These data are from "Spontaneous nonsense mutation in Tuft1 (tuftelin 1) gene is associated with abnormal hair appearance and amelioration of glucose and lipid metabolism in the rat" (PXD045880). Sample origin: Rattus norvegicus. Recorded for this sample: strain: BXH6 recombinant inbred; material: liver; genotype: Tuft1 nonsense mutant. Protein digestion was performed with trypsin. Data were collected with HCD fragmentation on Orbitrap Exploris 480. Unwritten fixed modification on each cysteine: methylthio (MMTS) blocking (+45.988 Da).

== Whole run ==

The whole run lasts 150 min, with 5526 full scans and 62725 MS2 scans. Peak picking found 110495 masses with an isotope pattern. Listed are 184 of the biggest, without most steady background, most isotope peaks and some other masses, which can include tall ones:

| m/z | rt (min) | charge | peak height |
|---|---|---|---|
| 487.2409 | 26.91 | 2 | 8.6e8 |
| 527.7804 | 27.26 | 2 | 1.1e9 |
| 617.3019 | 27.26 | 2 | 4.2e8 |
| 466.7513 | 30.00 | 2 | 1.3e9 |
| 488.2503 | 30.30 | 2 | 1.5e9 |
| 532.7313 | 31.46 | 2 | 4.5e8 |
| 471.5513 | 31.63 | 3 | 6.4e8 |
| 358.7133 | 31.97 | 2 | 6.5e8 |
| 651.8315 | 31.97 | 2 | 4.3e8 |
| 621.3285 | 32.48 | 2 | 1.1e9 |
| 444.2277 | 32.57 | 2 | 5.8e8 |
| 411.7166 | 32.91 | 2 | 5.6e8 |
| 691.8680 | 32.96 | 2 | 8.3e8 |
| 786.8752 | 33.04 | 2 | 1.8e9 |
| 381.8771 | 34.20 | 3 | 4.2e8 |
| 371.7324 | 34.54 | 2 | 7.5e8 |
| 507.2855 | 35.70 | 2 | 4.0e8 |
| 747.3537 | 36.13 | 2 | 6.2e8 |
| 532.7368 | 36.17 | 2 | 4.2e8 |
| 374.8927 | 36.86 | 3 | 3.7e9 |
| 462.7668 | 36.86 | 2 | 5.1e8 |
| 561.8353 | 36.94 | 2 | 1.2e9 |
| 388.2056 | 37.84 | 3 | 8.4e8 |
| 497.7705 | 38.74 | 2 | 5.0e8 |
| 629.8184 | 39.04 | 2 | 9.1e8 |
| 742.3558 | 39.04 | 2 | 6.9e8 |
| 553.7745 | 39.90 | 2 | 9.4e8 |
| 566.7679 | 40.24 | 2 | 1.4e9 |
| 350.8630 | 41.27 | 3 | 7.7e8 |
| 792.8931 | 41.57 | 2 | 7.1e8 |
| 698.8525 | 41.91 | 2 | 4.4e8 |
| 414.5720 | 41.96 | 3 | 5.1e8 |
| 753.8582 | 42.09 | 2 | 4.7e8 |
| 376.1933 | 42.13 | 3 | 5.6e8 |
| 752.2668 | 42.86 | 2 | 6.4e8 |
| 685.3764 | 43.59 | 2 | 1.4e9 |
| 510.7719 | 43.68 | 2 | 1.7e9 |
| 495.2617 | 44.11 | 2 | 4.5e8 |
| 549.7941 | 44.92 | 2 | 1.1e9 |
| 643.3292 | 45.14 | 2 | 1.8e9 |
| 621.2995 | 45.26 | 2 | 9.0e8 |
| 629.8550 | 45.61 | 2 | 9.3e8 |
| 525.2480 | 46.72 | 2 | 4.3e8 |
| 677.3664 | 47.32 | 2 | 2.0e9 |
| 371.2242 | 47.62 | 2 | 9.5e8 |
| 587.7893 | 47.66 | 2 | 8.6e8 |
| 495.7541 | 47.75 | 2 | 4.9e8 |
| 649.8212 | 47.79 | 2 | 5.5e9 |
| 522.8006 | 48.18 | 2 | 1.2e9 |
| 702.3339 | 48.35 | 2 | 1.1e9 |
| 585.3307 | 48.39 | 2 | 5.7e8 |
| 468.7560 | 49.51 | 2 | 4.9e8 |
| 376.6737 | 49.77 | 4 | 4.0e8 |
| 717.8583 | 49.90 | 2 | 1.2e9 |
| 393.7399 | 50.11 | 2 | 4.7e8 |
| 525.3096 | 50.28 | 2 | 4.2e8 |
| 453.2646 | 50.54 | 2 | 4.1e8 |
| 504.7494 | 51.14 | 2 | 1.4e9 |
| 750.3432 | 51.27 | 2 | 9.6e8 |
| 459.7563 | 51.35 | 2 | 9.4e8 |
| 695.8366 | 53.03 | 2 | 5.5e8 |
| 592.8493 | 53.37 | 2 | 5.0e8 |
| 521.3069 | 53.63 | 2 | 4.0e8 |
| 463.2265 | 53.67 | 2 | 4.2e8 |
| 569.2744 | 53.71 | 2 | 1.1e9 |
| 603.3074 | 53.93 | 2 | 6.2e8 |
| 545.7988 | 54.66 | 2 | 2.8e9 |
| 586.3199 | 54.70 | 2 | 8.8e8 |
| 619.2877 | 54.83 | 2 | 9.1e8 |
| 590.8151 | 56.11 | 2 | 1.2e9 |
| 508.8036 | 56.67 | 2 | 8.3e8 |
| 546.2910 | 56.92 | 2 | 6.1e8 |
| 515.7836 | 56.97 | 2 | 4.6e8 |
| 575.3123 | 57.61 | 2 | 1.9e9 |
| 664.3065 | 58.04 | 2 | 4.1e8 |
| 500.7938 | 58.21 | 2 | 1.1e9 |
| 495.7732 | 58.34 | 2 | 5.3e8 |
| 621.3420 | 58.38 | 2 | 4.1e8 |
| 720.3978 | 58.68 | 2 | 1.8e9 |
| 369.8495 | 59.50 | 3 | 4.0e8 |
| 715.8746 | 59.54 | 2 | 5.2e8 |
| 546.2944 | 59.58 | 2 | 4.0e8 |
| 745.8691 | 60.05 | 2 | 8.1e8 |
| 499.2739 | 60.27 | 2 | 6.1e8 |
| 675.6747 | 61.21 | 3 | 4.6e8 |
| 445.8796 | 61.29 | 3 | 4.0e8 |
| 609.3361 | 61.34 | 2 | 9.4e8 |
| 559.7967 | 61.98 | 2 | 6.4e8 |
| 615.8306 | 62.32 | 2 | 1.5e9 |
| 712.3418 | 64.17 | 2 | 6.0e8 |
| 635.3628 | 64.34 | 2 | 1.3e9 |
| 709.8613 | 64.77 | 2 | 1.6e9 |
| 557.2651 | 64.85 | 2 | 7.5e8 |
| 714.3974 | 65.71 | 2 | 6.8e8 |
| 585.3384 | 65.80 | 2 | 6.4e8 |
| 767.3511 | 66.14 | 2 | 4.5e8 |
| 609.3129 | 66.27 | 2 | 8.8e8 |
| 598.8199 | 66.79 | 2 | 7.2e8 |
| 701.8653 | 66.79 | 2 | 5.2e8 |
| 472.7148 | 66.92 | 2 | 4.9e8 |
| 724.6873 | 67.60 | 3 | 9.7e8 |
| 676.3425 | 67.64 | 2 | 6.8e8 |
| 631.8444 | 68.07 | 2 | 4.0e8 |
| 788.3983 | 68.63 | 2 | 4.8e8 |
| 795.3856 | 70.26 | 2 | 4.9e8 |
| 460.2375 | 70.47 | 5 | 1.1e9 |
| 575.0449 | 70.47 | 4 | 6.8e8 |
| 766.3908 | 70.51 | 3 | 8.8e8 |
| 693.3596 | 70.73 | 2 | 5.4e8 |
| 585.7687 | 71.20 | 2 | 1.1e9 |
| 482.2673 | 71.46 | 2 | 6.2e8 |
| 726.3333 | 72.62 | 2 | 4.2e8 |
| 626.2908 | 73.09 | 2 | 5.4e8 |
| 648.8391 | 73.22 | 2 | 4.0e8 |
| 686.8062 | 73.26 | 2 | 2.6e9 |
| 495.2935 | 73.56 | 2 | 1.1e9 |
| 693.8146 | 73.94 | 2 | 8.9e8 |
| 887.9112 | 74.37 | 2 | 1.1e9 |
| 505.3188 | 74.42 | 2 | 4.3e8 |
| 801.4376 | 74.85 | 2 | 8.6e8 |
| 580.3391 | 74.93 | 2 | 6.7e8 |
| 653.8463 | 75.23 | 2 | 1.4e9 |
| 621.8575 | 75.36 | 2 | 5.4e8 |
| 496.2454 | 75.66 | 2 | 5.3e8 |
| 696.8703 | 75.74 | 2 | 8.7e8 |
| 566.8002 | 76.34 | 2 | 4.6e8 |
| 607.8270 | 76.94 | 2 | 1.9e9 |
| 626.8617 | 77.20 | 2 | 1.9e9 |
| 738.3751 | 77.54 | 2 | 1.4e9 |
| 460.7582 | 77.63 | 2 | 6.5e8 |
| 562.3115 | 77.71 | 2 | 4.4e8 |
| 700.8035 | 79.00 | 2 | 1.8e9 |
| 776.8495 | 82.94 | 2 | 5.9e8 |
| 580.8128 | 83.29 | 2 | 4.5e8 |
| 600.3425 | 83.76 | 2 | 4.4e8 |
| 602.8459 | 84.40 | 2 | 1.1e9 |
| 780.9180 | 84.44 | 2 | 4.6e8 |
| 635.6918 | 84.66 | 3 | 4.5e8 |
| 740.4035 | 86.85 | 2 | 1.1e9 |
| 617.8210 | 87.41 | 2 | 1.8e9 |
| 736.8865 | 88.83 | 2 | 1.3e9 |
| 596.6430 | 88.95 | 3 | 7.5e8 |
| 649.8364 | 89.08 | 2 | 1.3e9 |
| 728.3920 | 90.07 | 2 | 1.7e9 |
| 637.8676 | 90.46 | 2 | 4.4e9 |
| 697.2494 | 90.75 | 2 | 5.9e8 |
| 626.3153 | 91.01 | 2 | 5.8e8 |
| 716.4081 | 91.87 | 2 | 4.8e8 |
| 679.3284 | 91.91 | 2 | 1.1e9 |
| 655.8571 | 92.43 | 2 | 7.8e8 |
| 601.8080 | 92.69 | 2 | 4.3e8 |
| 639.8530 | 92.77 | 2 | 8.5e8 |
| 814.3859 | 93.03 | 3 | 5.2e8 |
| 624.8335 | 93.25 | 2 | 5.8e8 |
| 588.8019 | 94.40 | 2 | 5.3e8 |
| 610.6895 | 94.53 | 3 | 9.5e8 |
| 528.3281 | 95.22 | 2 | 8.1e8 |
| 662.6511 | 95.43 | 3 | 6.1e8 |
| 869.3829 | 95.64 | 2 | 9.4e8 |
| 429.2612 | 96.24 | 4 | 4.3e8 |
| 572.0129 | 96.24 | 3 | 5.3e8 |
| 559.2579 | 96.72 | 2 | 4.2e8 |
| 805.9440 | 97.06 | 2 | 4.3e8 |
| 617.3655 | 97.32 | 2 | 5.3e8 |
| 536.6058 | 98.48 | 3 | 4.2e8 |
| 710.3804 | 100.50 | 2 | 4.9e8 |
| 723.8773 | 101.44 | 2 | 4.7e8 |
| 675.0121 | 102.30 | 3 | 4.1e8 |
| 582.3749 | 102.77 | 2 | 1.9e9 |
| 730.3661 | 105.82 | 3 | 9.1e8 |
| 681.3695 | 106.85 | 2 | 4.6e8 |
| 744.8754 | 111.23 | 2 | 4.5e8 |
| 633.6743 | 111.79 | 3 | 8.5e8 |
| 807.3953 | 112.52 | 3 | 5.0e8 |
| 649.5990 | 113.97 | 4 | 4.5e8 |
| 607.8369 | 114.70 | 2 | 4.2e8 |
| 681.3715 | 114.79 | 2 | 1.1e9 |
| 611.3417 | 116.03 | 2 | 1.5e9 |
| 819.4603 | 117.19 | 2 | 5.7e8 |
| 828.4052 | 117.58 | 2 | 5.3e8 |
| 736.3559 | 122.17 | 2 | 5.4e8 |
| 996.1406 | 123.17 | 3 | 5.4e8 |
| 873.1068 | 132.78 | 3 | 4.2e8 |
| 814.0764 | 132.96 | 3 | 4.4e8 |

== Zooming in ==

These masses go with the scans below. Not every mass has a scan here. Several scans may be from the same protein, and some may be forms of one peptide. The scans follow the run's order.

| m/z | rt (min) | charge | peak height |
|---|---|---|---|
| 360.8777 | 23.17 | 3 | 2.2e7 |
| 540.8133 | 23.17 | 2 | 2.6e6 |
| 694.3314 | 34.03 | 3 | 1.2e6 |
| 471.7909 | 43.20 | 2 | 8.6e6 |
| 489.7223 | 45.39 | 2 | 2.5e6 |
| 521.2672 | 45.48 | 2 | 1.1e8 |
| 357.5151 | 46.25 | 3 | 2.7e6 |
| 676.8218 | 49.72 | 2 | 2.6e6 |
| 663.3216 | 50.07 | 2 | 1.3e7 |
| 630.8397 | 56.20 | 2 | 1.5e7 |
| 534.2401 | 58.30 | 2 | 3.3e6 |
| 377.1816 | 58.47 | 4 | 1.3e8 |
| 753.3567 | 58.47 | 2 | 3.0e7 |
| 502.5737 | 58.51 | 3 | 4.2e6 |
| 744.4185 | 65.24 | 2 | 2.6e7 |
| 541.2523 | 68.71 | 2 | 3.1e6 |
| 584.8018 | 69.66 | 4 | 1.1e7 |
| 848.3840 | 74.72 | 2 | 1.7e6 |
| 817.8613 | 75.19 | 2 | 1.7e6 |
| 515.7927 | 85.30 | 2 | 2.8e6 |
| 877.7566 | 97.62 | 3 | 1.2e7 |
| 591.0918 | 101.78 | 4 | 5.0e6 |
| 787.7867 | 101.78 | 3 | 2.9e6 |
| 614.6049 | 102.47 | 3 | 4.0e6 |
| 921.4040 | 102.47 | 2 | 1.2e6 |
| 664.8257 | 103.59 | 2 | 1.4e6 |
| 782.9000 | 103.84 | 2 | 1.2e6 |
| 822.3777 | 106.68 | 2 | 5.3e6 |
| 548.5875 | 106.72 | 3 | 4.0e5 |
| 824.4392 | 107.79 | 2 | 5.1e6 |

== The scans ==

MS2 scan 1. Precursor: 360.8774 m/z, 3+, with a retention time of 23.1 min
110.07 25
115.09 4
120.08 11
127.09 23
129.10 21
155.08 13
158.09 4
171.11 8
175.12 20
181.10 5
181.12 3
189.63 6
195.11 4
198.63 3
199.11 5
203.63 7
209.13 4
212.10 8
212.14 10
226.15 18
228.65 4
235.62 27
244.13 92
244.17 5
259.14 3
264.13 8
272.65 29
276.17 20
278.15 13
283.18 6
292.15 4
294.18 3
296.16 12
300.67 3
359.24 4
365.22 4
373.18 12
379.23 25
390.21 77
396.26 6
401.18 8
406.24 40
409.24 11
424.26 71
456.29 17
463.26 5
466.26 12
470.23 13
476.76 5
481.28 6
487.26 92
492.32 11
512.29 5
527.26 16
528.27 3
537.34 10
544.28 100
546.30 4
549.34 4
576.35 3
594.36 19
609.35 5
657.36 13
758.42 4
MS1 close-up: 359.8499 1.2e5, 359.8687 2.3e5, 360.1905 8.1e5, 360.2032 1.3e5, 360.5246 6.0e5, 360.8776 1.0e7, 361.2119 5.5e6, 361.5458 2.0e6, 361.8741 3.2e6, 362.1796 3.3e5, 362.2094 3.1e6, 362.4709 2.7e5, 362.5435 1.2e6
Interpreted peaks: [(175.12, "y1"), (276.17, "y2"), (390.21, "y3"), (487.26, "y4"), (244.13, "y4^2"), (544.28, "y5"), (272.65, "y5^2"), (657.36, "y6"), (476.76, "y9^2"), (226.15, "b2"), (424.26, "b4"), (537.34, "b5"), (594.36, "b6"), (158.09, "y1-17"), (259.14, "y2-17"), (373.18, "y3-17"), (470.23, "y4-17"), (235.62, "y4-17^2"), (527.26, "y5-17"), (264.13, "y5-17^2"), (209.13, "b2-17"), (406.24, "b4-18"), (203.63, "b4-18^2"), (576.35, "b6-18"), (396.26, "a4"), (127.09, "int. GP-28"), (155.08, "int. GP"), (171.11, "int. LG"), (181.10, "int. PT-18"), (195.11, "int. PP"), (199.11, "int. PT"), (212.10, "int. PN"), (278.15, "int. PPT-18"), (296.16, "int. PPT"), (409.24, "int. PPTL"), (466.26, "int. PPTLG")]
Putative peptide: KPPTLGPNTR (almost certain)
From: UDP-glucuronosyltransferase 2B15 (Ugt2b15, P36511)

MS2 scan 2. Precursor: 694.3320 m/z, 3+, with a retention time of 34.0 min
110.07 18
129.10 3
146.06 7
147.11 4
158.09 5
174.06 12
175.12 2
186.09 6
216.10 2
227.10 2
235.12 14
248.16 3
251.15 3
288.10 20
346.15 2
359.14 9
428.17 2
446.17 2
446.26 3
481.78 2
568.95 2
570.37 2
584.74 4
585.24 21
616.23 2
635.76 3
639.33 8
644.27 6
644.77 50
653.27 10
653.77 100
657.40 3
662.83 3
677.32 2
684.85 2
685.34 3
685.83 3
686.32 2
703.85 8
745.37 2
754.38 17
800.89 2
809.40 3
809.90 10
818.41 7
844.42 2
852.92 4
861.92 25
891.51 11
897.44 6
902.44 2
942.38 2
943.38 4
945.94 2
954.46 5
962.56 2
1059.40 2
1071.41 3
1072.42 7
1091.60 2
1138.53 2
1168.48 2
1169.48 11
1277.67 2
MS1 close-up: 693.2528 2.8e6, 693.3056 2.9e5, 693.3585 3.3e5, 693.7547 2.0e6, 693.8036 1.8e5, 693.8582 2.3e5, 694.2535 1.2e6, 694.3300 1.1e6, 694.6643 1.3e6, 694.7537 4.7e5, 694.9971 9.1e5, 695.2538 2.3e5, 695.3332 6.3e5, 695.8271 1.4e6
Interpreted peaks: [(147.11, "y1"), (570.37, "y5"), (657.40, "y6"), (891.51, "y8"), (446.26, "y8^2"), (962.56, "y9"), (481.78, "y9^2"), (1091.60, "y10"), (1277.67, "y12"), (639.33, "y12^2"), (703.85, "y13^2"), (754.38, "y14^2"), (818.41, "y15^2"), (861.92, "y16^2"), (897.44, "y17^2"), (954.46, "y18^2"), (174.06, "b1"), (288.10, "b2"), (359.14, "b3"), (446.17, "b4"), (129.10, "y1-18"), (745.37, "y14-18^2"), (809.40, "y15-18^2"), (809.90, "y15-17^2"), (852.92, "y16-18^2"), (945.94, "y18-17^2"), (428.17, "b4-18"), (146.06, "a1"), (158.09, "int. NA-28"), (186.09, "int. NA"), (216.10, "int. SQ"), (235.12, "int. PH"), (110.07, "imm. H")]
Putative peptide: (ac)-MNASQTEGEEAPHSGRPIK (almost certain)
From: Ras homolog family member D (Rhod, A0A8I6GKV0)

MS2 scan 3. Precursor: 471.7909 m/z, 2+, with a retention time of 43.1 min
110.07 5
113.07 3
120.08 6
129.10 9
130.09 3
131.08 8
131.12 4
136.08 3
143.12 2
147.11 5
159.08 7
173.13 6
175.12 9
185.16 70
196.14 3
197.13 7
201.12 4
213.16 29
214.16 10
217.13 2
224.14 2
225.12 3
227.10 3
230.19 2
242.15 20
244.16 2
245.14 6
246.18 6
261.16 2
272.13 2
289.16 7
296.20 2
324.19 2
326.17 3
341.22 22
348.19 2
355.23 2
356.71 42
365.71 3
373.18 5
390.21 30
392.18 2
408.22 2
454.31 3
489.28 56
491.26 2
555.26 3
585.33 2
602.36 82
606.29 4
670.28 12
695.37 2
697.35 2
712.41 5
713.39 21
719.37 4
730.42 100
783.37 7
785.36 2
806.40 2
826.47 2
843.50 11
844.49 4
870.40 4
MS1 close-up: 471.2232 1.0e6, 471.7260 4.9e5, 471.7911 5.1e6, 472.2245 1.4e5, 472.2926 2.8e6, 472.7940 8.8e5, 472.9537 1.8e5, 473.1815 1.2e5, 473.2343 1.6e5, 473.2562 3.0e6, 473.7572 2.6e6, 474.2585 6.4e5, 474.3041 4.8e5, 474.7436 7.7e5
Interpreted peaks: [(175.12, "y1"), (289.16, "y2"), (390.21, "y3"), (489.28, "y4"), (245.14, "y4^2"), (602.36, "y5"), (730.42, "y6"), (365.71, "y6^2"), (843.50, "y7"), (213.16, "b2"), (341.22, "b3"), (272.13, "y2-17"), (373.18, "y3-17"), (585.33, "y5-17"), (712.41, "y6-18"), (713.39, "y6-17"), (356.71, "y6-18^2"), (324.19, "b3-17"), (185.16, "a2"), (173.13, "int. VT-28"), (201.12, "int. VT"), (214.16, "int. LQ-28"), (242.15, "int. LQ"), (355.23, "int. LQI")]
Putative peptide: VLQIVTNR (almost certain)
From: AP-2 complex subunit alpha (Ap2a1, A6JAU3)
Looks chimeric with: ASLDM(ox)FNK, charge 2, m/z 471.22; its peaks: y1 147.11, b2 159.08, y2 261.16, y3 408.22, y4 555.26, y5 670.28, y6 783.37, y7 870.40

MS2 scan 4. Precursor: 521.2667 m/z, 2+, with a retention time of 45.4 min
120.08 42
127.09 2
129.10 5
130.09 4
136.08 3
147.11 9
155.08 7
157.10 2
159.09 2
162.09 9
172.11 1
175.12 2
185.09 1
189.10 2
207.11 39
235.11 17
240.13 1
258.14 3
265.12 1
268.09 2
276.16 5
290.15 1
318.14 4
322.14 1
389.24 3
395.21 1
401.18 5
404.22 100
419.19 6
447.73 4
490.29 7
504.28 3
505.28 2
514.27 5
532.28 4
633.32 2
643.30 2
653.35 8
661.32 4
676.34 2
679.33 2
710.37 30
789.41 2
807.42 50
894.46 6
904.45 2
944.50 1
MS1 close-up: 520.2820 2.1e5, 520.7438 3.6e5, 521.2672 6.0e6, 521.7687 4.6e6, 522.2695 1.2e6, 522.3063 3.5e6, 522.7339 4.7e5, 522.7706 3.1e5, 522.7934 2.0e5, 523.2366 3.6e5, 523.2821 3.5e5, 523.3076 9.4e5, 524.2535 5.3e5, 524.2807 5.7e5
Interpreted peaks: [(147.11, "y1"), (276.16, "y2"), (389.24, "y3"), (490.29, "y4"), (653.35, "y5"), (710.37, "y6"), (807.42, "y7"), (404.22, "y7^2"), (894.46, "y8"), (447.73, "y8^2"), (235.11, "b2"), (129.10, "y1-18"), (130.09, "y1-17"), (258.14, "y2-18"), (789.41, "y7-18"), (395.21, "y7-18^2"), (207.11, "a2"), (127.09, "int. PG-28"), (155.08, "int. PG"), (157.10, "int. SP-28"), (185.09, "int. SP"), (265.12, "int. YT"), (318.14, "int. PGY"), (322.14, "int. GYT"), (419.19, "int. PGYT"), (532.28, "int. PGYTI"), (661.32, "int. PGYTIE"), (120.08, "imm. F"), (136.08, "imm. Y")]
Putative peptide: FSPGYTIEK (almost certain)
From: a variant or close relative of UDP-glucuronosyltransferase 2B15 (Ugt2b15, P36511)

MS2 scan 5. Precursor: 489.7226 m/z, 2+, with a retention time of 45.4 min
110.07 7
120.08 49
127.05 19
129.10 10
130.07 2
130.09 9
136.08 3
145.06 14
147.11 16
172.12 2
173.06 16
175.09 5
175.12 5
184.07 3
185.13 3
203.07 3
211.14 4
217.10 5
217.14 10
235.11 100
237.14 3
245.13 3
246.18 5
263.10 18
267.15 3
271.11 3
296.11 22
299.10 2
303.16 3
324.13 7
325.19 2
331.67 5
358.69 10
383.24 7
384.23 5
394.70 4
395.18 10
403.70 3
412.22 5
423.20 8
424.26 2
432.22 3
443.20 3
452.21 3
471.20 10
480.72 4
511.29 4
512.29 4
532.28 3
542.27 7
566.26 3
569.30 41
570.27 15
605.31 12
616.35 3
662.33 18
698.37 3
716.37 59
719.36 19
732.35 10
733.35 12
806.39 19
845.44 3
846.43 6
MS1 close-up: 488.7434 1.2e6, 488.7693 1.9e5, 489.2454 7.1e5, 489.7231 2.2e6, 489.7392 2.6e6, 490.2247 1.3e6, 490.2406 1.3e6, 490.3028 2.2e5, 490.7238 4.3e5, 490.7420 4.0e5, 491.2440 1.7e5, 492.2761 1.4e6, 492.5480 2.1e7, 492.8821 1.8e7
Interpreted peaks: [(147.11, "y1"), (296.11, "y2"), (395.18, "y3"), (605.31, "y5"), (303.16, "y5^2"), (662.33, "y6"), (331.67, "y6^2"), (719.36, "y7"), (806.39, "y8"), (403.70, "y8^2"), (173.06, "b2"), (129.10, "y1-18"), (130.09, "y1-17"), (394.70, "y8-18^2"), (452.21, "y9-18^2"), (299.10, "b4-18"), (566.26, "b7-18"), (145.06, "a2"), (480.72, "prec-18^2"), (325.19, "int. GGPL")]
Putative peptide: GDSGGPLVCK (almost certain)
From: Complement factor I (Cfi, Q9WUW3) (or a close relative)

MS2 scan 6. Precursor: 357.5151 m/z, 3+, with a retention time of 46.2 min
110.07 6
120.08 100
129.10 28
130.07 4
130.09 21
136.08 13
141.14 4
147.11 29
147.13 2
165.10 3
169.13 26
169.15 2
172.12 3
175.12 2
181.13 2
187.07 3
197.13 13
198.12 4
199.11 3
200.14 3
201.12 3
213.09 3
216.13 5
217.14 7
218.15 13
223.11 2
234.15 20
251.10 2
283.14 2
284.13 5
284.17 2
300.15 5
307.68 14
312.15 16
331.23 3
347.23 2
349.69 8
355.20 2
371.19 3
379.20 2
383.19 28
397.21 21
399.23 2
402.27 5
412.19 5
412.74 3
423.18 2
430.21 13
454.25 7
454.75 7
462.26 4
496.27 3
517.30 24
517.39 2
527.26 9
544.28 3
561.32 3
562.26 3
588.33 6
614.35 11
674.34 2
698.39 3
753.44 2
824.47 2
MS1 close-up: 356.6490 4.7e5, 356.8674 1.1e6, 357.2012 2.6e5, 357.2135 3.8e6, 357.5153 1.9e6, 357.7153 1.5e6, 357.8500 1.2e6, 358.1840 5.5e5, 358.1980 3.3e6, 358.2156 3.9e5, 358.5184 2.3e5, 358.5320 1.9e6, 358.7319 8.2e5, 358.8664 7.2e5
Interpreted peaks: [(147.11, "y1"), (234.15, "y2"), (397.21, "y3"), (199.11, "y3^2"), (544.28, "y4"), (430.21, "b3"), (527.26, "b4"), (129.10, "y1-18"), (130.09, "y1-17"), (216.13, "y2-18"), (379.20, "y3-18"), (412.19, "b3-18"), (213.09, "int. DP"), (223.11, "int. YS-28"), (251.10, "int. YS"), (120.08, "imm. F"), (136.08, "imm. Y")]
Putative peptide: KWDPFYSK (almost certain)
From: UDP-glucuronosyltransferase 2B15 (Ugt2b15, P36511)

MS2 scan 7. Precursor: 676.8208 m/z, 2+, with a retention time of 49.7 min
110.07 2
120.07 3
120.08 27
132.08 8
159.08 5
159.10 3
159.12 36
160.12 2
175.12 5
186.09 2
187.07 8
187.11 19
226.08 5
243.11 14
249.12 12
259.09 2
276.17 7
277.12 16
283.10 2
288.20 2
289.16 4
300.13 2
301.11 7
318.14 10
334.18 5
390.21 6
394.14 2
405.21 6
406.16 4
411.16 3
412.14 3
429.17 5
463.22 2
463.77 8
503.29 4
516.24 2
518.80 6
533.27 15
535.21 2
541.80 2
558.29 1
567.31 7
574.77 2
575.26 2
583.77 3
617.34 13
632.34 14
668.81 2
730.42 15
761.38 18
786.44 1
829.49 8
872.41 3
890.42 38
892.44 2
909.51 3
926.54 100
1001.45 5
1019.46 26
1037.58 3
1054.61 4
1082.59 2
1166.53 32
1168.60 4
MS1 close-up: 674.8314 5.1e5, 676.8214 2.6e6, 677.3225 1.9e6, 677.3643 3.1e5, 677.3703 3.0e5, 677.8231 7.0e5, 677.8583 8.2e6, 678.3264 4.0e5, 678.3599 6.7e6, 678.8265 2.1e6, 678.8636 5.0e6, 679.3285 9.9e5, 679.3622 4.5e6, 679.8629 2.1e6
Interpreted peaks: [(175.12, "y1"), (276.17, "y2"), (405.21, "y3"), (533.27, "y4"), (632.34, "y5"), (761.38, "y6"), (890.42, "y7"), (1019.46, "y8"), (1166.53, "y9"), (583.77, "y9^2"), (187.11, "b2"), (334.18, "b3"), (463.22, "b4"), (516.24, "y4-17"), (872.41, "y7-18"), (1001.45, "y8-18"), (574.77, "y9-18^2"), (575.26, "y9-17^2"), (249.12, "int. FE-28"), (259.09, "int. EE"), (277.12, "int. FE"), (406.16, "int. FEE"), (535.21, "int. FEEE")]
Putative peptide: SVFEEEVQETR (almost certain)
From: Lamin B2 (Lmnb2, A0ABK0L756)

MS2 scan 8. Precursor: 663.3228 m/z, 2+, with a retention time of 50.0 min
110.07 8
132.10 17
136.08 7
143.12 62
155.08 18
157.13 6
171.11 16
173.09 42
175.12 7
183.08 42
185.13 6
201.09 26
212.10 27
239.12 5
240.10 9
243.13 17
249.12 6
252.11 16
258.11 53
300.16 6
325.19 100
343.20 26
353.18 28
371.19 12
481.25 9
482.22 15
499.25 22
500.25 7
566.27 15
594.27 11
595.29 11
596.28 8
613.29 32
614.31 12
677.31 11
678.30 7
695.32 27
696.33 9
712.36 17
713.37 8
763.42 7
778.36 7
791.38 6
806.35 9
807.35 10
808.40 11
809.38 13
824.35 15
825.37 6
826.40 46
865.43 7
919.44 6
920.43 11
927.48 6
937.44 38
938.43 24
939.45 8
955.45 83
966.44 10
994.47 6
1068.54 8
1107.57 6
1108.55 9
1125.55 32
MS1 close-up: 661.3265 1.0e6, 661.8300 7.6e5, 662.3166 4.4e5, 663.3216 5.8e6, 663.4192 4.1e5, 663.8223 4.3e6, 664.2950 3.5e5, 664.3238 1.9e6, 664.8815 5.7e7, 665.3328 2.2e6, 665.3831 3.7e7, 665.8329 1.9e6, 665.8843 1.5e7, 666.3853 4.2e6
Interpreted peaks: [(132.10, "y1"), (499.25, "y4"), (613.29, "y5"), (712.36, "y6"), (826.40, "y7"), (955.45, "y8"), (1125.55, "y10"), (201.09, "b2"), (258.11, "b3"), (371.19, "b4"), (243.13, "y2-18"), (595.29, "y5-18"), (937.44, "y8-18"), (938.43, "y8-17"), (183.08, "b2-18"), (240.10, "b3-18"), (353.18, "b4-18"), (482.22, "b5-18"), (809.38, "b8-18"), (173.09, "a2"), (343.20, "a4"), (143.12, "int. GI-28"), (171.11, "int. GI"), (252.11, "int. NH"), (300.16, "int. GIE"), (110.07, "imm. H")]
Putative peptide: EAGIENVNHTEL (almost certain)
From: ATP-binding cassette sub-family C member 2 (Abcc2, Q63120)

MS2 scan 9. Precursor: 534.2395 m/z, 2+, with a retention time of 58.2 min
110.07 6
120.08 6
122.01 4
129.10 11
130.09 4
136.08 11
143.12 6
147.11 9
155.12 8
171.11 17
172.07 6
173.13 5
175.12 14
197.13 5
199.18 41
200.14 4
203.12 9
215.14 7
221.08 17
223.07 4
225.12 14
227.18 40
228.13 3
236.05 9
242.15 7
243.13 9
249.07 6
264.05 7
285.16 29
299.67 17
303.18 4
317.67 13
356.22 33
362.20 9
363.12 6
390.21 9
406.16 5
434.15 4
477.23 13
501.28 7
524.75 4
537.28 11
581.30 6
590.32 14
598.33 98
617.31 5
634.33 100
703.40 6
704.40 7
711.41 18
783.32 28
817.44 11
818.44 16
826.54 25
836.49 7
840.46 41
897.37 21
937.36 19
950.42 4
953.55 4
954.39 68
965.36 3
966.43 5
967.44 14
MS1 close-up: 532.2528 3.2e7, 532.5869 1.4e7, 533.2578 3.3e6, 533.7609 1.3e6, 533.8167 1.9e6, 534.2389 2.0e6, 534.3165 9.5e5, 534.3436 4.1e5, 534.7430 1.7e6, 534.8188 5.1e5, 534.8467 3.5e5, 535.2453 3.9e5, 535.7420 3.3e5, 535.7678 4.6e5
Interpreted peaks: [(175.12, "y1"), (303.18, "y2"), (390.21, "y3"), (537.28, "y4"), (634.33, "y5"), (317.67, "y5^2"), (783.32, "y6"), (897.37, "y7"), (954.39, "y8"), (171.11, "b2"), (285.16, "b3"), (434.15, "b4"), (617.31, "y5-17"), (937.36, "y8-17"), (406.16, "a4")]
Putative peptide: IGNCPFSQR (almost certain)
From: Chloride intracellular channel protein 4 (Clic4, Q9Z0W7) (or a close relative)
Looks chimeric with: VCNLIDSGAK, charge 2, m/z 533.26; its peaks: y1 147.11, b2 249.07, y4 362.20, b3 363.12, y5 477.23, y6 590.32, y7 703.40, y8 817.44, y9 966.43

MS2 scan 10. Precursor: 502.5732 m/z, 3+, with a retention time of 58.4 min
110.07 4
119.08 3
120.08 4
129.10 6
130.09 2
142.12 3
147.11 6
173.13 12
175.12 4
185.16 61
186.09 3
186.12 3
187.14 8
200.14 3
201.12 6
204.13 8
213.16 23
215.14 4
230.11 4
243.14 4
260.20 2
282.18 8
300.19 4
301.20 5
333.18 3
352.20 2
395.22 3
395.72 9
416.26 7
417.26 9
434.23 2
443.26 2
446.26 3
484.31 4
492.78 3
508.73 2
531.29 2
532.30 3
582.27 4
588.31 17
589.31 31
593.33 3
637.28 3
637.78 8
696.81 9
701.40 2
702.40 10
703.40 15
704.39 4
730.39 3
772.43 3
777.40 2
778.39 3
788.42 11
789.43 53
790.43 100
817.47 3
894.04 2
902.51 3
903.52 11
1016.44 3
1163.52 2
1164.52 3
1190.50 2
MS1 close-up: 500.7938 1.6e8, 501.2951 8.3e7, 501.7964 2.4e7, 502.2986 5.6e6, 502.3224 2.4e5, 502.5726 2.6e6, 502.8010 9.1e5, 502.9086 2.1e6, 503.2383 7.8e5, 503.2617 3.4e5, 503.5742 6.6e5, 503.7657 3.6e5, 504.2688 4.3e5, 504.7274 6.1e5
Interpreted peaks: [(147.11, "y1"), (204.13, "y2"), (333.18, "y3"), (446.26, "y4"), (593.33, "y5"), (730.39, "y6"), (434.23, "y7^2"), (1016.44, "y8"), (508.73, "y8^2"), (1163.52, "y9"), (582.27, "y9^2"), (696.81, "y11^2"), (215.14, "b2"), (129.10, "y1-18"), (130.09, "y1-17"), (186.12, "y2-18"), (637.28, "y10-18^2"), (637.78, "y10-17^2"), (187.14, "a2"), (110.07, "imm. H"), (120.08, "imm. F")]
Putative peptide: ITQFCHHFLEGK (highly likely)
From: Protein disulfide-isomerase (P4hb, P04785)

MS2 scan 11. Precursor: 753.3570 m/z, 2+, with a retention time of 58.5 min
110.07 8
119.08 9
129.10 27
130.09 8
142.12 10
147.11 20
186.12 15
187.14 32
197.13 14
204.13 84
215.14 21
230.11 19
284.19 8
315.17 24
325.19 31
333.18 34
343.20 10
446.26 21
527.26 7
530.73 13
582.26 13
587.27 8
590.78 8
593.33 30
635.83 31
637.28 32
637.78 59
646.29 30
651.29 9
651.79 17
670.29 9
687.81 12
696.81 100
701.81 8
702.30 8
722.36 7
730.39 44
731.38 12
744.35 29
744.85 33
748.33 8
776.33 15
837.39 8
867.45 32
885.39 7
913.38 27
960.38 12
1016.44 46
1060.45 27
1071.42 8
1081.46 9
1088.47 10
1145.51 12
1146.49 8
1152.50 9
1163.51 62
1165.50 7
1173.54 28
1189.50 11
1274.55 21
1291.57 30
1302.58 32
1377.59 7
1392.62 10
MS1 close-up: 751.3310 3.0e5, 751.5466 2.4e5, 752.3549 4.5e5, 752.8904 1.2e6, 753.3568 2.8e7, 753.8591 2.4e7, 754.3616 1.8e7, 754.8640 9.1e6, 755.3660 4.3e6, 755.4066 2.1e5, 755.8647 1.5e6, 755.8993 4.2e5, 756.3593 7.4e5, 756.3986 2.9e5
Same neutral mass as scan 10, at another charge and at about the same time. Recurring here: that scan's y3, y4, y5, y6, y8, y9, y9^2 and y11^2.
Interpreted peaks: [(147.11, "y1"), (204.13, "y2"), (333.18, "y3"), (446.26, "y4"), (593.33, "y5"), (730.39, "y6"), (867.45, "y7"), (1016.44, "y8"), (1163.51, "y9"), (582.26, "y9^2"), (1291.57, "y10"), (646.29, "y10^2"), (1392.62, "y11"), (696.81, "y11^2"), (215.14, "b2"), (343.20, "b3"), (776.33, "b6"), (913.38, "b7"), (1060.45, "b8"), (530.73, "b8^2"), (1173.54, "b9"), (587.27, "b9^2"), (1302.58, "b10"), (651.79, "b10^2"), (129.10, "y1-18"), (130.09, "y1-17"), (186.12, "y2-18"), (315.17, "y3-18"), (1145.51, "y9-18"), (1146.49, "y9-17"), (1274.55, "y10-17"), (637.28, "y10-18^2"), (637.78, "y10-17^2"), (687.81, "y11-18^2"), (197.13, "b2-18"), (325.19, "b3-18"), (187.14, "a2"), (748.33, "a6"), (885.39, "a7"), (744.35, "prec-18^2"), (744.85, "prec-17^2"), (230.11, "int. TQ"), (110.07, "imm. H")]
Putative peptide: ITQFCHHFLEGK (almost certain)
From: Protein disulfide-isomerase (P4hb, P04785)

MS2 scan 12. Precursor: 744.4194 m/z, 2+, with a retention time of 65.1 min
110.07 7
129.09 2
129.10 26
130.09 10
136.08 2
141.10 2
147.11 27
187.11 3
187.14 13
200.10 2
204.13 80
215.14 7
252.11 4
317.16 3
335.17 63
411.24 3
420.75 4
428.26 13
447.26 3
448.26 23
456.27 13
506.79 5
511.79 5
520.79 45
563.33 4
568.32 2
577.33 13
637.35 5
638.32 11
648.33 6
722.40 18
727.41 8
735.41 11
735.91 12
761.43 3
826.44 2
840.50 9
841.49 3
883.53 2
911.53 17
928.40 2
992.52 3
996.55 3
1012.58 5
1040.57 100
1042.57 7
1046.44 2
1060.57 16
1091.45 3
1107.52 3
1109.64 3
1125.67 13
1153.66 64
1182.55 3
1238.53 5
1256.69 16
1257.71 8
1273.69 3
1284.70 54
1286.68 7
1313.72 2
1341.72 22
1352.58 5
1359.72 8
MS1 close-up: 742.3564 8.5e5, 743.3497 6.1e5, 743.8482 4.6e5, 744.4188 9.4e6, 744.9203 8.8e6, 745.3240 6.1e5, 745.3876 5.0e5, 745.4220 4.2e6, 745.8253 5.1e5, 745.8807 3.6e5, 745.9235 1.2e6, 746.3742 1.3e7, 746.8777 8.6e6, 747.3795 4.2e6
Interpreted peaks: [(147.11, "y1"), (204.13, "y2"), (335.17, "y3"), (448.26, "y4"), (648.33, "y6"), (761.43, "y7"), (1060.57, "y10"), (1273.69, "y12"), (637.35, "y12^2"), (215.14, "b2"), (428.26, "b4"), (727.41, "b7"), (420.75, "b8^2"), (911.53, "b9"), (456.27, "b9^2"), (1040.57, "b10"), (520.79, "b10^2"), (1153.66, "b11"), (577.33, "b11^2"), (1284.70, "b12"), (1341.72, "b13"), (129.10, "y1-18"), (130.09, "y1-17"), (187.11, "y2-17"), (317.16, "y3-18"), (1042.57, "y10-18"), (411.24, "b4-17"), (447.26, "b9-18^2"), (511.79, "b10-18^2"), (568.32, "b11-18^2"), (187.14, "a2"), (883.53, "a9"), (1012.58, "a10"), (1125.67, "a11"), (1313.72, "a13"), (735.41, "prec-18^2"), (735.91, "prec-18^2+i")]
Putative peptide: TLGRPTTLAEIMGK (almost certain)
From: UDP-glucuronosyltransferase 2B15 (Ugt2b15, P36511)

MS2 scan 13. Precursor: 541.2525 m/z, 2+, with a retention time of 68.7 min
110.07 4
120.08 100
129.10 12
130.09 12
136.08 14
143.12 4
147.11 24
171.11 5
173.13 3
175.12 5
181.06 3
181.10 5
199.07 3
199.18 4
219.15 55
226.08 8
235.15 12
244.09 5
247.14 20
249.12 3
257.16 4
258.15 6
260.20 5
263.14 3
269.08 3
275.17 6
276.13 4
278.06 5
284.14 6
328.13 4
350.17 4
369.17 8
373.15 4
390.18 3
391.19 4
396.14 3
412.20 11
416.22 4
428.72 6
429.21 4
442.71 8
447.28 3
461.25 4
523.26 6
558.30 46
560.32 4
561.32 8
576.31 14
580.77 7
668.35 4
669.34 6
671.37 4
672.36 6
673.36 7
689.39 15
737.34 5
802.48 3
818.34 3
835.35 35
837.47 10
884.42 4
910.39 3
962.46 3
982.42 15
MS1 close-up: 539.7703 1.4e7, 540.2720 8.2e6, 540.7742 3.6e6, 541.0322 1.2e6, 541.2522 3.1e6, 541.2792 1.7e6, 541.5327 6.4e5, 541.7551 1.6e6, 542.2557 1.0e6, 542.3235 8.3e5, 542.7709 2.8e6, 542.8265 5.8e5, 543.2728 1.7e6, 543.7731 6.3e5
Interpreted peaks: [(147.11, "y1"), (275.17, "y2"), (461.25, "y3"), (558.30, "y4"), (835.35, "y6"), (982.42, "y7"), (247.14, "b2"), (396.14, "b3"), (129.10, "y1-18"), (130.09, "y1-17"), (257.16, "y2-18"), (258.15, "y2-17"), (669.34, "y5-17"), (818.34, "y6-17"), (219.15, "a2"), (278.06, "int. CQ"), (284.14, "int. PW"), (412.20, "int. QPW"), (120.08, "imm. F")]
Putative peptide: VFCQPWQK (almost certain)
From: Complement factor I (Cfi, Q9WUW3)

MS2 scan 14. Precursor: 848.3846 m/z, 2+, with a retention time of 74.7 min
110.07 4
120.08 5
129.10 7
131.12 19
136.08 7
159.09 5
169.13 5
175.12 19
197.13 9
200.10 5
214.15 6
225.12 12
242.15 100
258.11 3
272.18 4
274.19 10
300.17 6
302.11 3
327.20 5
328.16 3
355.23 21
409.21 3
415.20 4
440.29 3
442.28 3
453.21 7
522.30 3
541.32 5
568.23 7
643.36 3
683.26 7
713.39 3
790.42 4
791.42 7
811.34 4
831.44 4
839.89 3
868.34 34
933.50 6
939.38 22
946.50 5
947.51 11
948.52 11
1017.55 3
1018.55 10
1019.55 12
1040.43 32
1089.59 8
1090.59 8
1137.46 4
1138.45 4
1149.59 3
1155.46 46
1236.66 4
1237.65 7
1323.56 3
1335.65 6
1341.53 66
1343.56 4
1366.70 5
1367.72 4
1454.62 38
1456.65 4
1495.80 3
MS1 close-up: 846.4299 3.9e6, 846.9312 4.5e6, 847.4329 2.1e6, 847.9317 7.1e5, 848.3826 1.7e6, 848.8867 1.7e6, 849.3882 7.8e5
Interpreted peaks: [(175.12, "y1"), (453.21, "y3"), (568.23, "y4"), (683.26, "y5"), (868.34, "y7"), (939.38, "y8"), (1040.43, "y9"), (1155.46, "y10"), (1341.53, "y11"), (1454.62, "y12"), (242.15, "b2"), (355.23, "b3"), (541.32, "b4"), (225.12, "b2-17"), (214.15, "a2"), (272.18, "int. IW-28"), (300.17, "int. IW"), (302.11, "int. WD"), (415.20, "int. IWD"), (136.08, "imm. Y"), (159.09, "imm. W")]
Putative peptide: LQIWDTAGQDDYDR (almost certain)
From: Ras homolog family member D (Rhod, A0A8I6GKV0)

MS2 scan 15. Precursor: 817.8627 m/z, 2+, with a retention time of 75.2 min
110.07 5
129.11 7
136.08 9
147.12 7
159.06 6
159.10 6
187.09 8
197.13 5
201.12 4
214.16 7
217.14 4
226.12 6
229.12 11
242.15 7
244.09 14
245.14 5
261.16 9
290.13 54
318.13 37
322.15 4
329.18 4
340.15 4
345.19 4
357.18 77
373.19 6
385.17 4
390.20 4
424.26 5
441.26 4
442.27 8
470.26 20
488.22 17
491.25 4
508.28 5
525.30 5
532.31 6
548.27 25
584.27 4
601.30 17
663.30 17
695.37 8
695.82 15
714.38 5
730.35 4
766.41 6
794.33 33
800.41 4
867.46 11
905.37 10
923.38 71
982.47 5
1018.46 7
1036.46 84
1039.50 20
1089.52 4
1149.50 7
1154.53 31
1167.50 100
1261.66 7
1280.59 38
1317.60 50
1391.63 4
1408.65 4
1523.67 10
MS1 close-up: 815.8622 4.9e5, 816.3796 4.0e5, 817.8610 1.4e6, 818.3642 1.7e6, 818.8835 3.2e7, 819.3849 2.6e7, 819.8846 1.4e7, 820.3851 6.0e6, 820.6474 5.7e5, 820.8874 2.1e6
Interpreted peaks: [(532.31, "y5"), (695.37, "y6"), (766.41, "y7"), (867.46, "y8"), (1039.50, "y10"), (1154.53, "y11"), (1317.60, "y12"), (318.13, "b2"), (290.13, "a2")]
Putative peptide: MWYDGDTAYNSALK (almost certain)
From: Immunoglobulin heavy constant epsilon (Ighm, F1LPR6)

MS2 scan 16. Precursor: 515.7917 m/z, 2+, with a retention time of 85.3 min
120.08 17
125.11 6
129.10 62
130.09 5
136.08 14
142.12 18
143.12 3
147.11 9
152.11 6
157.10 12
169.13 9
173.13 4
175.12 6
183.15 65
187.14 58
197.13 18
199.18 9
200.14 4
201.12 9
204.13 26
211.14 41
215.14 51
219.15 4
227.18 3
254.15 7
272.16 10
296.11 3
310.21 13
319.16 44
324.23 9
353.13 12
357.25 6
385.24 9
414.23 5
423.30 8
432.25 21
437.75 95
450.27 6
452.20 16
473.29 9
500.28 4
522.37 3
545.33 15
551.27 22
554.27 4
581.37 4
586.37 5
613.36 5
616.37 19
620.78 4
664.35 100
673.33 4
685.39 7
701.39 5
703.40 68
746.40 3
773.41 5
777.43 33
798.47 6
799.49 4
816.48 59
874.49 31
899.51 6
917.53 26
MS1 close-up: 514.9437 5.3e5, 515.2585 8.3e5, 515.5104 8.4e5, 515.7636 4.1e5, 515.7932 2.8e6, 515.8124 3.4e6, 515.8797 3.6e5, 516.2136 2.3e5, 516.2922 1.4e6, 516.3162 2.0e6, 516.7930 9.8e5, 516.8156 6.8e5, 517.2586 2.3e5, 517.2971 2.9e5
Interpreted peaks: [(147.11, "y1"), (296.11, "y2"), (353.13, "y3"), (452.20, "y4"), (551.27, "y5"), (664.35, "y6"), (777.43, "y7"), (874.49, "y8"), (437.75, "y8^2"), (157.10, "b2"), (254.15, "b3"), (130.09, "y1-17"), (129.10, "a2"), (310.21, "int. VPI"), (324.23, "int. PII"), (423.30, "int. VPII"), (522.37, "int. PIIVV")]
Putative peptide: GVPIIVVGCK (almost certain)
From: Ras homolog family member D (Rhod, A0A8I6GKV0)
Looks chimeric with: LTLSALLDGK, charge 2, m/z 515.81; its peaks: y2 204.13, b2 215.14, y3 319.16, y4 432.25, y5 545.33, y6 616.37, y7 703.40, y8 816.48, y9 917.53

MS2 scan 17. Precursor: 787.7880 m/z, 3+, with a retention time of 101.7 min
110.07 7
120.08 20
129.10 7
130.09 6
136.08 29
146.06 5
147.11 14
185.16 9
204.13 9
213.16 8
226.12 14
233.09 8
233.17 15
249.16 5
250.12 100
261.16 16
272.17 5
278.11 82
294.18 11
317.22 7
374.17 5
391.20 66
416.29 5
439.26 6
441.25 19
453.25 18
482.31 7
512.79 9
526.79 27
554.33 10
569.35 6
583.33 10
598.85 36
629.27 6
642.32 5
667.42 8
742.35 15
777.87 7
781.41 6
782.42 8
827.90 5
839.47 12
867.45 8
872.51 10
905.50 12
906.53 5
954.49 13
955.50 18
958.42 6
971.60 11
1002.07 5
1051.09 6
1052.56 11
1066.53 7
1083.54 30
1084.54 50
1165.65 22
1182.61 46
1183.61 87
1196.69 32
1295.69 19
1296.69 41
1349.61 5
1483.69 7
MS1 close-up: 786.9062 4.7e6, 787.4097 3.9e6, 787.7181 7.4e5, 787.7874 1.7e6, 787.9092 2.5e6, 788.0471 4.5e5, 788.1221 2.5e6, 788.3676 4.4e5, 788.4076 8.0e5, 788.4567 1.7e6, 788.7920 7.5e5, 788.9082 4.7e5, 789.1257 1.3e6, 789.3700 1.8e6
Interpreted peaks: [(147.11, "y1"), (204.13, "y2"), (317.22, "y3"), (416.29, "y4"), (872.51, "y8"), (1196.69, "y11"), (598.85, "y11^2"), (1051.09, "y19^2"), (261.16, "b2"), (905.50, "b8"), (453.25, "b8^2"), (1052.56, "b9"), (526.79, "b9^2"), (1165.65, "b10"), (583.33, "b10^2"), (867.45, "b15^2"), (129.10, "y1-18"), (130.09, "y1-17"), (233.17, "a2"), (110.07, "imm. H"), (120.08, "imm. F")]
Putative peptide: IFVTHGIHFLPQVDEIVVLGK (almost certain)
From: ATP-binding cassette sub-family C member 2 (Abcc2, Q63120)
Looks chimeric with: NYIVEDGDIIFFK, charge 2, m/z 786.91; its peaks: b2 278.11, y2 294.18, b3 391.20, y3 441.25, y4 554.33, y5 667.42, y7 839.47, y8 954.49, y9 1083.54, y10 1182.61, y11 1295.69

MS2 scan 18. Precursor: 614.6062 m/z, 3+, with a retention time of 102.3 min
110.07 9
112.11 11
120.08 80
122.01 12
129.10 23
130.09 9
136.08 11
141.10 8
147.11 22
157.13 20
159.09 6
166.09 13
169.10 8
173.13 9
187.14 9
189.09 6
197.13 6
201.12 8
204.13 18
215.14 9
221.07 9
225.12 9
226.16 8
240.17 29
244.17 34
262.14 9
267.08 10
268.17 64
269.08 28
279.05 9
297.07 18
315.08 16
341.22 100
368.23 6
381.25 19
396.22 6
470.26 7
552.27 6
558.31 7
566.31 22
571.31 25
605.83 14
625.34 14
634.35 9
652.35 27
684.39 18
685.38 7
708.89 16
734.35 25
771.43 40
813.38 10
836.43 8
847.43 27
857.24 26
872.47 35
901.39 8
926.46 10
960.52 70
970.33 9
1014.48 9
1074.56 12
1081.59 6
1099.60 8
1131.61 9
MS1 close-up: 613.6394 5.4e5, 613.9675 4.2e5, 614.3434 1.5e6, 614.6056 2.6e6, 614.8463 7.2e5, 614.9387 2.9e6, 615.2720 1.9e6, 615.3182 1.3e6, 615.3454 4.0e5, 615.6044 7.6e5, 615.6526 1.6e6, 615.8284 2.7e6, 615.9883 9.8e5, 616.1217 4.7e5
Interpreted peaks: [(147.11, "y1"), (244.17, "y2"), (341.22, "y3"), (470.26, "y4"), (571.31, "y5"), (684.39, "y6"), (771.43, "y7"), (872.47, "y8"), (1099.60, "y11"), (634.35, "y13^2"), (297.07, "b2"), (857.24, "b8"), (970.33, "b9"), (129.10, "y1-18"), (130.09, "y1-17"), (226.16, "y2-18"), (1081.59, "y11-18"), (625.34, "y13-18^2"), (269.08, "a2"), (141.10, "int. PA-28"), (169.10, "int. PA"), (173.13, "int. SL-28"), (187.14, "int. LT-28"), (189.09, "int. TS"), (197.13, "int. LT-18"), (201.12, "int. SL"), (215.14, "int. LT"), (279.05, "int. CE"), (396.22, "int. PAGGL"), (120.08, "imm. F")]
Putative peptide: FCCEPAGGLTSLTEPPK (almost certain)
From: NADH dehydrogenase [ubiquinone] flavoprotein 2, mitochondrial (Ndufv2, P19234)

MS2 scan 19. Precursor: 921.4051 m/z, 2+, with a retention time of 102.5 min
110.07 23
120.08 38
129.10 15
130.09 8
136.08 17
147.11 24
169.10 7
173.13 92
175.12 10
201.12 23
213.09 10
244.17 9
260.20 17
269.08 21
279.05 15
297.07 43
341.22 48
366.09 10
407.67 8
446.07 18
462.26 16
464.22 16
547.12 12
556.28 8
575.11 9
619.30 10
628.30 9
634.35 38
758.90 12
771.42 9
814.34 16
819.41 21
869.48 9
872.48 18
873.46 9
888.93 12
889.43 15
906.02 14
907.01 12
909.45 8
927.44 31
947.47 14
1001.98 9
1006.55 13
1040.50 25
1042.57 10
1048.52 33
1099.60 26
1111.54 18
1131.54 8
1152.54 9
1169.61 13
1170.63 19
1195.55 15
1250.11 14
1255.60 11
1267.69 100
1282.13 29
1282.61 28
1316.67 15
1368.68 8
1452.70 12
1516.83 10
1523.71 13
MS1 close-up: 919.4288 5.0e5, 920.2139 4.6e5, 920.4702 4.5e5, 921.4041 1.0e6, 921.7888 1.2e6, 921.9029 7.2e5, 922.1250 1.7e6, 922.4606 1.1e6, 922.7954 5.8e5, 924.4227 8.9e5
The same neutral mass as scan 18, in a different charge state and at about the same time. Shared peaks include that scan's b2, y1, y2, y3, y7, y8, y11 and y13^2.
Interpreted peaks: [(147.11, "y1"), (244.17, "y2"), (341.22, "y3"), (771.42, "y7"), (872.48, "y8"), (1042.57, "y10"), (1099.60, "y11"), (1170.63, "y12"), (1267.69, "y13"), (634.35, "y13^2"), (297.07, "b2"), (446.07, "b3"), (575.11, "b4"), (129.10, "y1-18"), (130.09, "y1-17"), (269.08, "a2"), (547.12, "a4"), (120.08, "imm. F")]
Putative peptide: FCCEPAGGLTSLTEPPK (almost certain)
From: NADH dehydrogenase [ubiquinone] flavoprotein 2, mitochondrial (Ndufv2, P19234)

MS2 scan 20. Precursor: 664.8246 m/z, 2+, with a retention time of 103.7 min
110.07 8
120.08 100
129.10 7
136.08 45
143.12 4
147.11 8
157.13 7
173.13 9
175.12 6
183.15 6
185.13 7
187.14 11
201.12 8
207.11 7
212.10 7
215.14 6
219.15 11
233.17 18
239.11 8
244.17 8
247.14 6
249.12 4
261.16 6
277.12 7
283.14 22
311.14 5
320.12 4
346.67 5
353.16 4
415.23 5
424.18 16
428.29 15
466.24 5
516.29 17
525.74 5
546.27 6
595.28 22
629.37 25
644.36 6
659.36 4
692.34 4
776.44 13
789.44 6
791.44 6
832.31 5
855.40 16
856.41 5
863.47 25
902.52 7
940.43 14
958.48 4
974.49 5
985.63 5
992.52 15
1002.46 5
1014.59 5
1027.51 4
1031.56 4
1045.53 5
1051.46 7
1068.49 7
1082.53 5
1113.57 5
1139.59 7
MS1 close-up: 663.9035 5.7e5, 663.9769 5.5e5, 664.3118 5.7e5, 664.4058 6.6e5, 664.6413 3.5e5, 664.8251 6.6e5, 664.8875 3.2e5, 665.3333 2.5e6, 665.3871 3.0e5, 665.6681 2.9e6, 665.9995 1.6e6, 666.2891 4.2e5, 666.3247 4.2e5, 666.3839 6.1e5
Interpreted peaks: [(147.11, "y1"), (428.29, "y4"), (644.36, "y6"), (791.44, "y7"), (940.43, "y8"), (1068.49, "y9"), (261.16, "b2"), (129.10, "y1-18"), (201.12, "y2-17"), (1051.46, "y9-17"), (525.74, "y9-18^2"), (233.17, "a2"), (120.08, "imm. F")]
Putative peptide: FLQCFTDPLAK (almost certain)
From: DNA replication licensing factor MCM4 (Mcm4, A6JSR9)

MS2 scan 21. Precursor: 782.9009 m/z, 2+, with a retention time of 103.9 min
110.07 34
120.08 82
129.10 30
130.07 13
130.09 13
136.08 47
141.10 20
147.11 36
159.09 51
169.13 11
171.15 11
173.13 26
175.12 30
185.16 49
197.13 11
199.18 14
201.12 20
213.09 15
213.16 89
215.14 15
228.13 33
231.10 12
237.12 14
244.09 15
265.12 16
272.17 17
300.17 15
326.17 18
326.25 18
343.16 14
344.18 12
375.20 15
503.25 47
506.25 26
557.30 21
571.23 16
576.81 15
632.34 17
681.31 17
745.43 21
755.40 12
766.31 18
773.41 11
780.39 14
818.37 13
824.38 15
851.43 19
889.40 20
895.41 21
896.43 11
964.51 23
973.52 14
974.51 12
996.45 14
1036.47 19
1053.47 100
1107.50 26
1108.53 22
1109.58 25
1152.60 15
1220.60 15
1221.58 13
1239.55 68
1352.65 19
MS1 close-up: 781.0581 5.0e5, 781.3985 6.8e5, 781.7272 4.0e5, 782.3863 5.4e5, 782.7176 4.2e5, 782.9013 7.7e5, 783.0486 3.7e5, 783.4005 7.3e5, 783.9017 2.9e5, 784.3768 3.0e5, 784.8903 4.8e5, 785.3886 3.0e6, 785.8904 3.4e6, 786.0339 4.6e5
Interpreted peaks: [(147.11, "y1"), (681.31, "y6"), (780.39, "y7"), (895.41, "y8"), (996.45, "y9"), (1053.47, "y10"), (1239.55, "y11"), (1352.65, "y12"), (213.16, "b2"), (326.25, "b3"), (129.10, "y1-18"), (130.09, "y1-17"), (185.16, "a2"), (159.09, "imm. W")]
Putative peptide: LVIWGTDVNVATCK (almost certain)
From: DNA replication licensing factor MCM4 (Mcm4, A6JSR9)

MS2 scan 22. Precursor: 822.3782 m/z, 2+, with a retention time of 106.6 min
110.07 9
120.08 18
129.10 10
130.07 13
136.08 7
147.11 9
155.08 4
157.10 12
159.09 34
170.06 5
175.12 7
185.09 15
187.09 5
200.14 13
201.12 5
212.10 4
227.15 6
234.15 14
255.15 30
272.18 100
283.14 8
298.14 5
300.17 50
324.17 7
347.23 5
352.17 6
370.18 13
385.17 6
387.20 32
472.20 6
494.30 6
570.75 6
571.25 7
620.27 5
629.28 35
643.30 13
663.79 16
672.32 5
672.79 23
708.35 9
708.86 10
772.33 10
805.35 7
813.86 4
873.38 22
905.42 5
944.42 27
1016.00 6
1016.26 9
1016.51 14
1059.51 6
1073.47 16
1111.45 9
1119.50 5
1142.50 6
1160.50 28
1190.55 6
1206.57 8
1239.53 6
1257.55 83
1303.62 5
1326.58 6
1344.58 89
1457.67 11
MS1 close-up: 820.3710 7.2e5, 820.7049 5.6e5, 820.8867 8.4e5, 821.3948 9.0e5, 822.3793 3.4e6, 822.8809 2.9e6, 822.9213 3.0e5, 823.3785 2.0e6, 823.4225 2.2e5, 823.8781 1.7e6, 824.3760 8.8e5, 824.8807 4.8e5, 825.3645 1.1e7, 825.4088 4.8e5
Interpreted peaks: [(147.11, "y1"), (234.15, "y2"), (347.23, "y3"), (494.30, "y4"), (643.30, "y5"), (772.33, "y6"), (873.38, "y7"), (944.42, "y8"), (1073.47, "y9"), (1160.50, "y10"), (1257.55, "y11"), (629.28, "y11^2"), (1344.58, "y12"), (672.79, "y12^2"), (1457.67, "y13"), (300.17, "b2"), (387.20, "b3"), (129.10, "y1-18"), (1239.53, "y11-18"), (620.27, "y11-18^2"), (1326.58, "y12-18"), (663.79, "y12-18^2"), (272.18, "a2"), (813.86, "prec-17^2"), (157.10, "int. SP-28"), (185.09, "int. SP"), (201.12, "int. LS"), (385.17, "int. PSEA"), (120.08, "imm. F"), (159.09, "imm. W")]
Putative peptide: WLSPSEATECFLSK (almost certain)
From: Acyl-coenzyme A diphosphatase NUDT19 (Nudt19, Q6AYD9)

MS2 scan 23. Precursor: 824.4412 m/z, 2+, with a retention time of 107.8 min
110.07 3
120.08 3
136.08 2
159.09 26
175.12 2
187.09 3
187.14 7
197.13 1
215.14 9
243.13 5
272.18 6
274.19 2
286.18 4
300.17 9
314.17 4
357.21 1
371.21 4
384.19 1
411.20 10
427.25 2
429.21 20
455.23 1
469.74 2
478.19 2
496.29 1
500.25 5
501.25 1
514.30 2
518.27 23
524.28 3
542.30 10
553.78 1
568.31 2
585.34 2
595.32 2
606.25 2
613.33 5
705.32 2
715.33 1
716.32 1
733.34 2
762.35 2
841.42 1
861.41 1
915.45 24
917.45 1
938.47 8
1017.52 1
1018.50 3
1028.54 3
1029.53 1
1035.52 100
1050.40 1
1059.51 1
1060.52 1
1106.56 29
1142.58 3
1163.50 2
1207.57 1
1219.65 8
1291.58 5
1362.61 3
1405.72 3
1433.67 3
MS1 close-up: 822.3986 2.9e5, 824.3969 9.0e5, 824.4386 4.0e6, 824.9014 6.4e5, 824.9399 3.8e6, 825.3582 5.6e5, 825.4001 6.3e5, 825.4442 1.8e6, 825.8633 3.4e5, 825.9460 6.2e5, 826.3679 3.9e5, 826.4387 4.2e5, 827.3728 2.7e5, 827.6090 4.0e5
Interpreted peaks: [(175.12, "y1"), (274.19, "y2"), (841.42, "y6"), (938.47, "y7"), (469.74, "y7^2"), (1035.52, "y8"), (518.27, "y8^2"), (1106.56, "y9"), (553.78, "y9^2"), (1219.65, "y10"), (1405.72, "y11"), (243.13, "b2"), (429.21, "b3"), (542.30, "b4"), (613.33, "b5"), (1017.52, "y8-18"), (1018.50, "y8-17"), (411.20, "b3-18"), (595.32, "b5-18"), (215.14, "a2"), (514.30, "a4"), (585.34, "a5"), (272.18, "int. IW-28"), (300.17, "int. IW"), (371.21, "int. WLA"), (762.35, "int. PPQFYE"), (120.08, "imm. F"), (136.08, "imm. Y"), (159.09, "imm. W")]
Putative peptide: EIWLAPPQFYEVR (highly likely)
From: Acyl-coenzyme A diphosphatase NUDT19 (Nudt19, Q6AYD9)
Looks chimeric with: TIAACNLPIVQGPCR, charge 2, m/z 824.40; its peaks: b3 286.18, b4 357.21, y4 478.19, y6 705.32, b7 733.34, y8 915.45, y9 1028.54, y10 1142.58, y11 1291.58, y12 1362.61

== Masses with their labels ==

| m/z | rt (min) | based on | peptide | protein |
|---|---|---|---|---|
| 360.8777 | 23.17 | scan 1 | KPPTLGPNTR | Ugt2b15 |
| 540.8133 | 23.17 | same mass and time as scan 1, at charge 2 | KPPTLGPNTR | Ugt2b15 |
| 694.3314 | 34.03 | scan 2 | (ac)-MNASQTEGEEAPHSGRPIK | Rhod |
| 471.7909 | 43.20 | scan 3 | VLQIVTNR | Ap2a1 |
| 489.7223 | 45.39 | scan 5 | GDSGGPLVCK | Cfi (or a close relative) |
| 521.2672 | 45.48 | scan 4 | FSPGYTIEK | a variant or close relative of Ugt2b15 |
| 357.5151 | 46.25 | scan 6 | KWDPFYSK | Ugt2b15 |
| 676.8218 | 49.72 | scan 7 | SVFEEEVQETR | Lmnb2 |
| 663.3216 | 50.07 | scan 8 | EAGIENVNHTEL | Abcc2 |
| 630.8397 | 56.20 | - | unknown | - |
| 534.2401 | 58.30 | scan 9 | IGNCPFSQR | Clic4 (or a close relative) |
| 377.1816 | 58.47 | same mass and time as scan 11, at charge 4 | ITQFCHHFLEGK | P4hb |
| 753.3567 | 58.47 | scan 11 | ITQFCHHFLEGK | P4hb |
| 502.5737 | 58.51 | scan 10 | ITQFCHHFLEGK | P4hb |
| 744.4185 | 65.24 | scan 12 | TLGRPTTLAEIMGK | Ugt2b15 |
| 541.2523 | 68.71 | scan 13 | VFCQPWQK | Cfi |
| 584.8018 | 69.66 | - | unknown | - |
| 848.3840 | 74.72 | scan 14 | LQIWDTAGQDDYDR | Rhod |
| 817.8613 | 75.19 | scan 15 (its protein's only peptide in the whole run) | MWYDGDTAYNSALK | Ighm (rests on one peptide) |
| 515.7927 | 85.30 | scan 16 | GVPIIVVGCK | Rhod |
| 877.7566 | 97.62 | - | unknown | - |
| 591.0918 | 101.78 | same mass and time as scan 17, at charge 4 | IFVTHGIHFLPQVDEIVVLGK | Abcc2 |
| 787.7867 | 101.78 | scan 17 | IFVTHGIHFLPQVDEIVVLGK | Abcc2 |
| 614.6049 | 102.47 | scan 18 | FCCEPAGGLTSLTEPPK | Ndufv2 |
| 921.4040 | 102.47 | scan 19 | FCCEPAGGLTSLTEPPK | Ndufv2 |
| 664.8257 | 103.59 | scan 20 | FLQCFTDPLAK | Mcm4 |
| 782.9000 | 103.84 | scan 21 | LVIWGTDVNVATCK | Mcm4 |
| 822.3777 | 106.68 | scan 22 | WLSPSEATECFLSK | Nudt19 |
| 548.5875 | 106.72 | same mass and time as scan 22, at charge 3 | WLSPSEATECFLSK | Nudt19 |
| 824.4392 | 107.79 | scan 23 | EIWLAPPQFYEVR | Nudt19 |

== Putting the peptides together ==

- Scans 1, 4, 6 and 12: 4 peptides of UDP-glucuronosyltransferase 2B15 (Ugt2b15, P36511) or of its close relatives.
- Scans 2, 14 and 16: 3 peptides of Ras homolog family member D (Rhod, A0A8I6GKV0). These scans cover residues 1-19, 67-80 and 121-130 of its 251 residues.
- Scans 5 and 13: 2 peptides of Complement factor I (Cfi, Q9WUW3). These scans cover residues 49-56 and 544-553 of its 604 residues. 1 of the peptides could also come from a close relative.
- Scans 8 and 17: 2 peptides of ATP-binding cassette sub-family C member 2 (Abcc2, Q63120). These scans cover residues 812-832 and 1530-1541 of its 1541 residues.
- Scans 20 and 21: 2 peptides of DNA replication licensing factor MCM4 (Mcm4, A6JSR9). These scans cover residues 149-162 and 168-178 of its 862 residues.
- Scans 22 and 23: 2 peptides of Acyl-coenzyme A diphosphatase NUDT19 (Nudt19, Q6AYD9). These scans cover residues 218-244 of its 357 residues.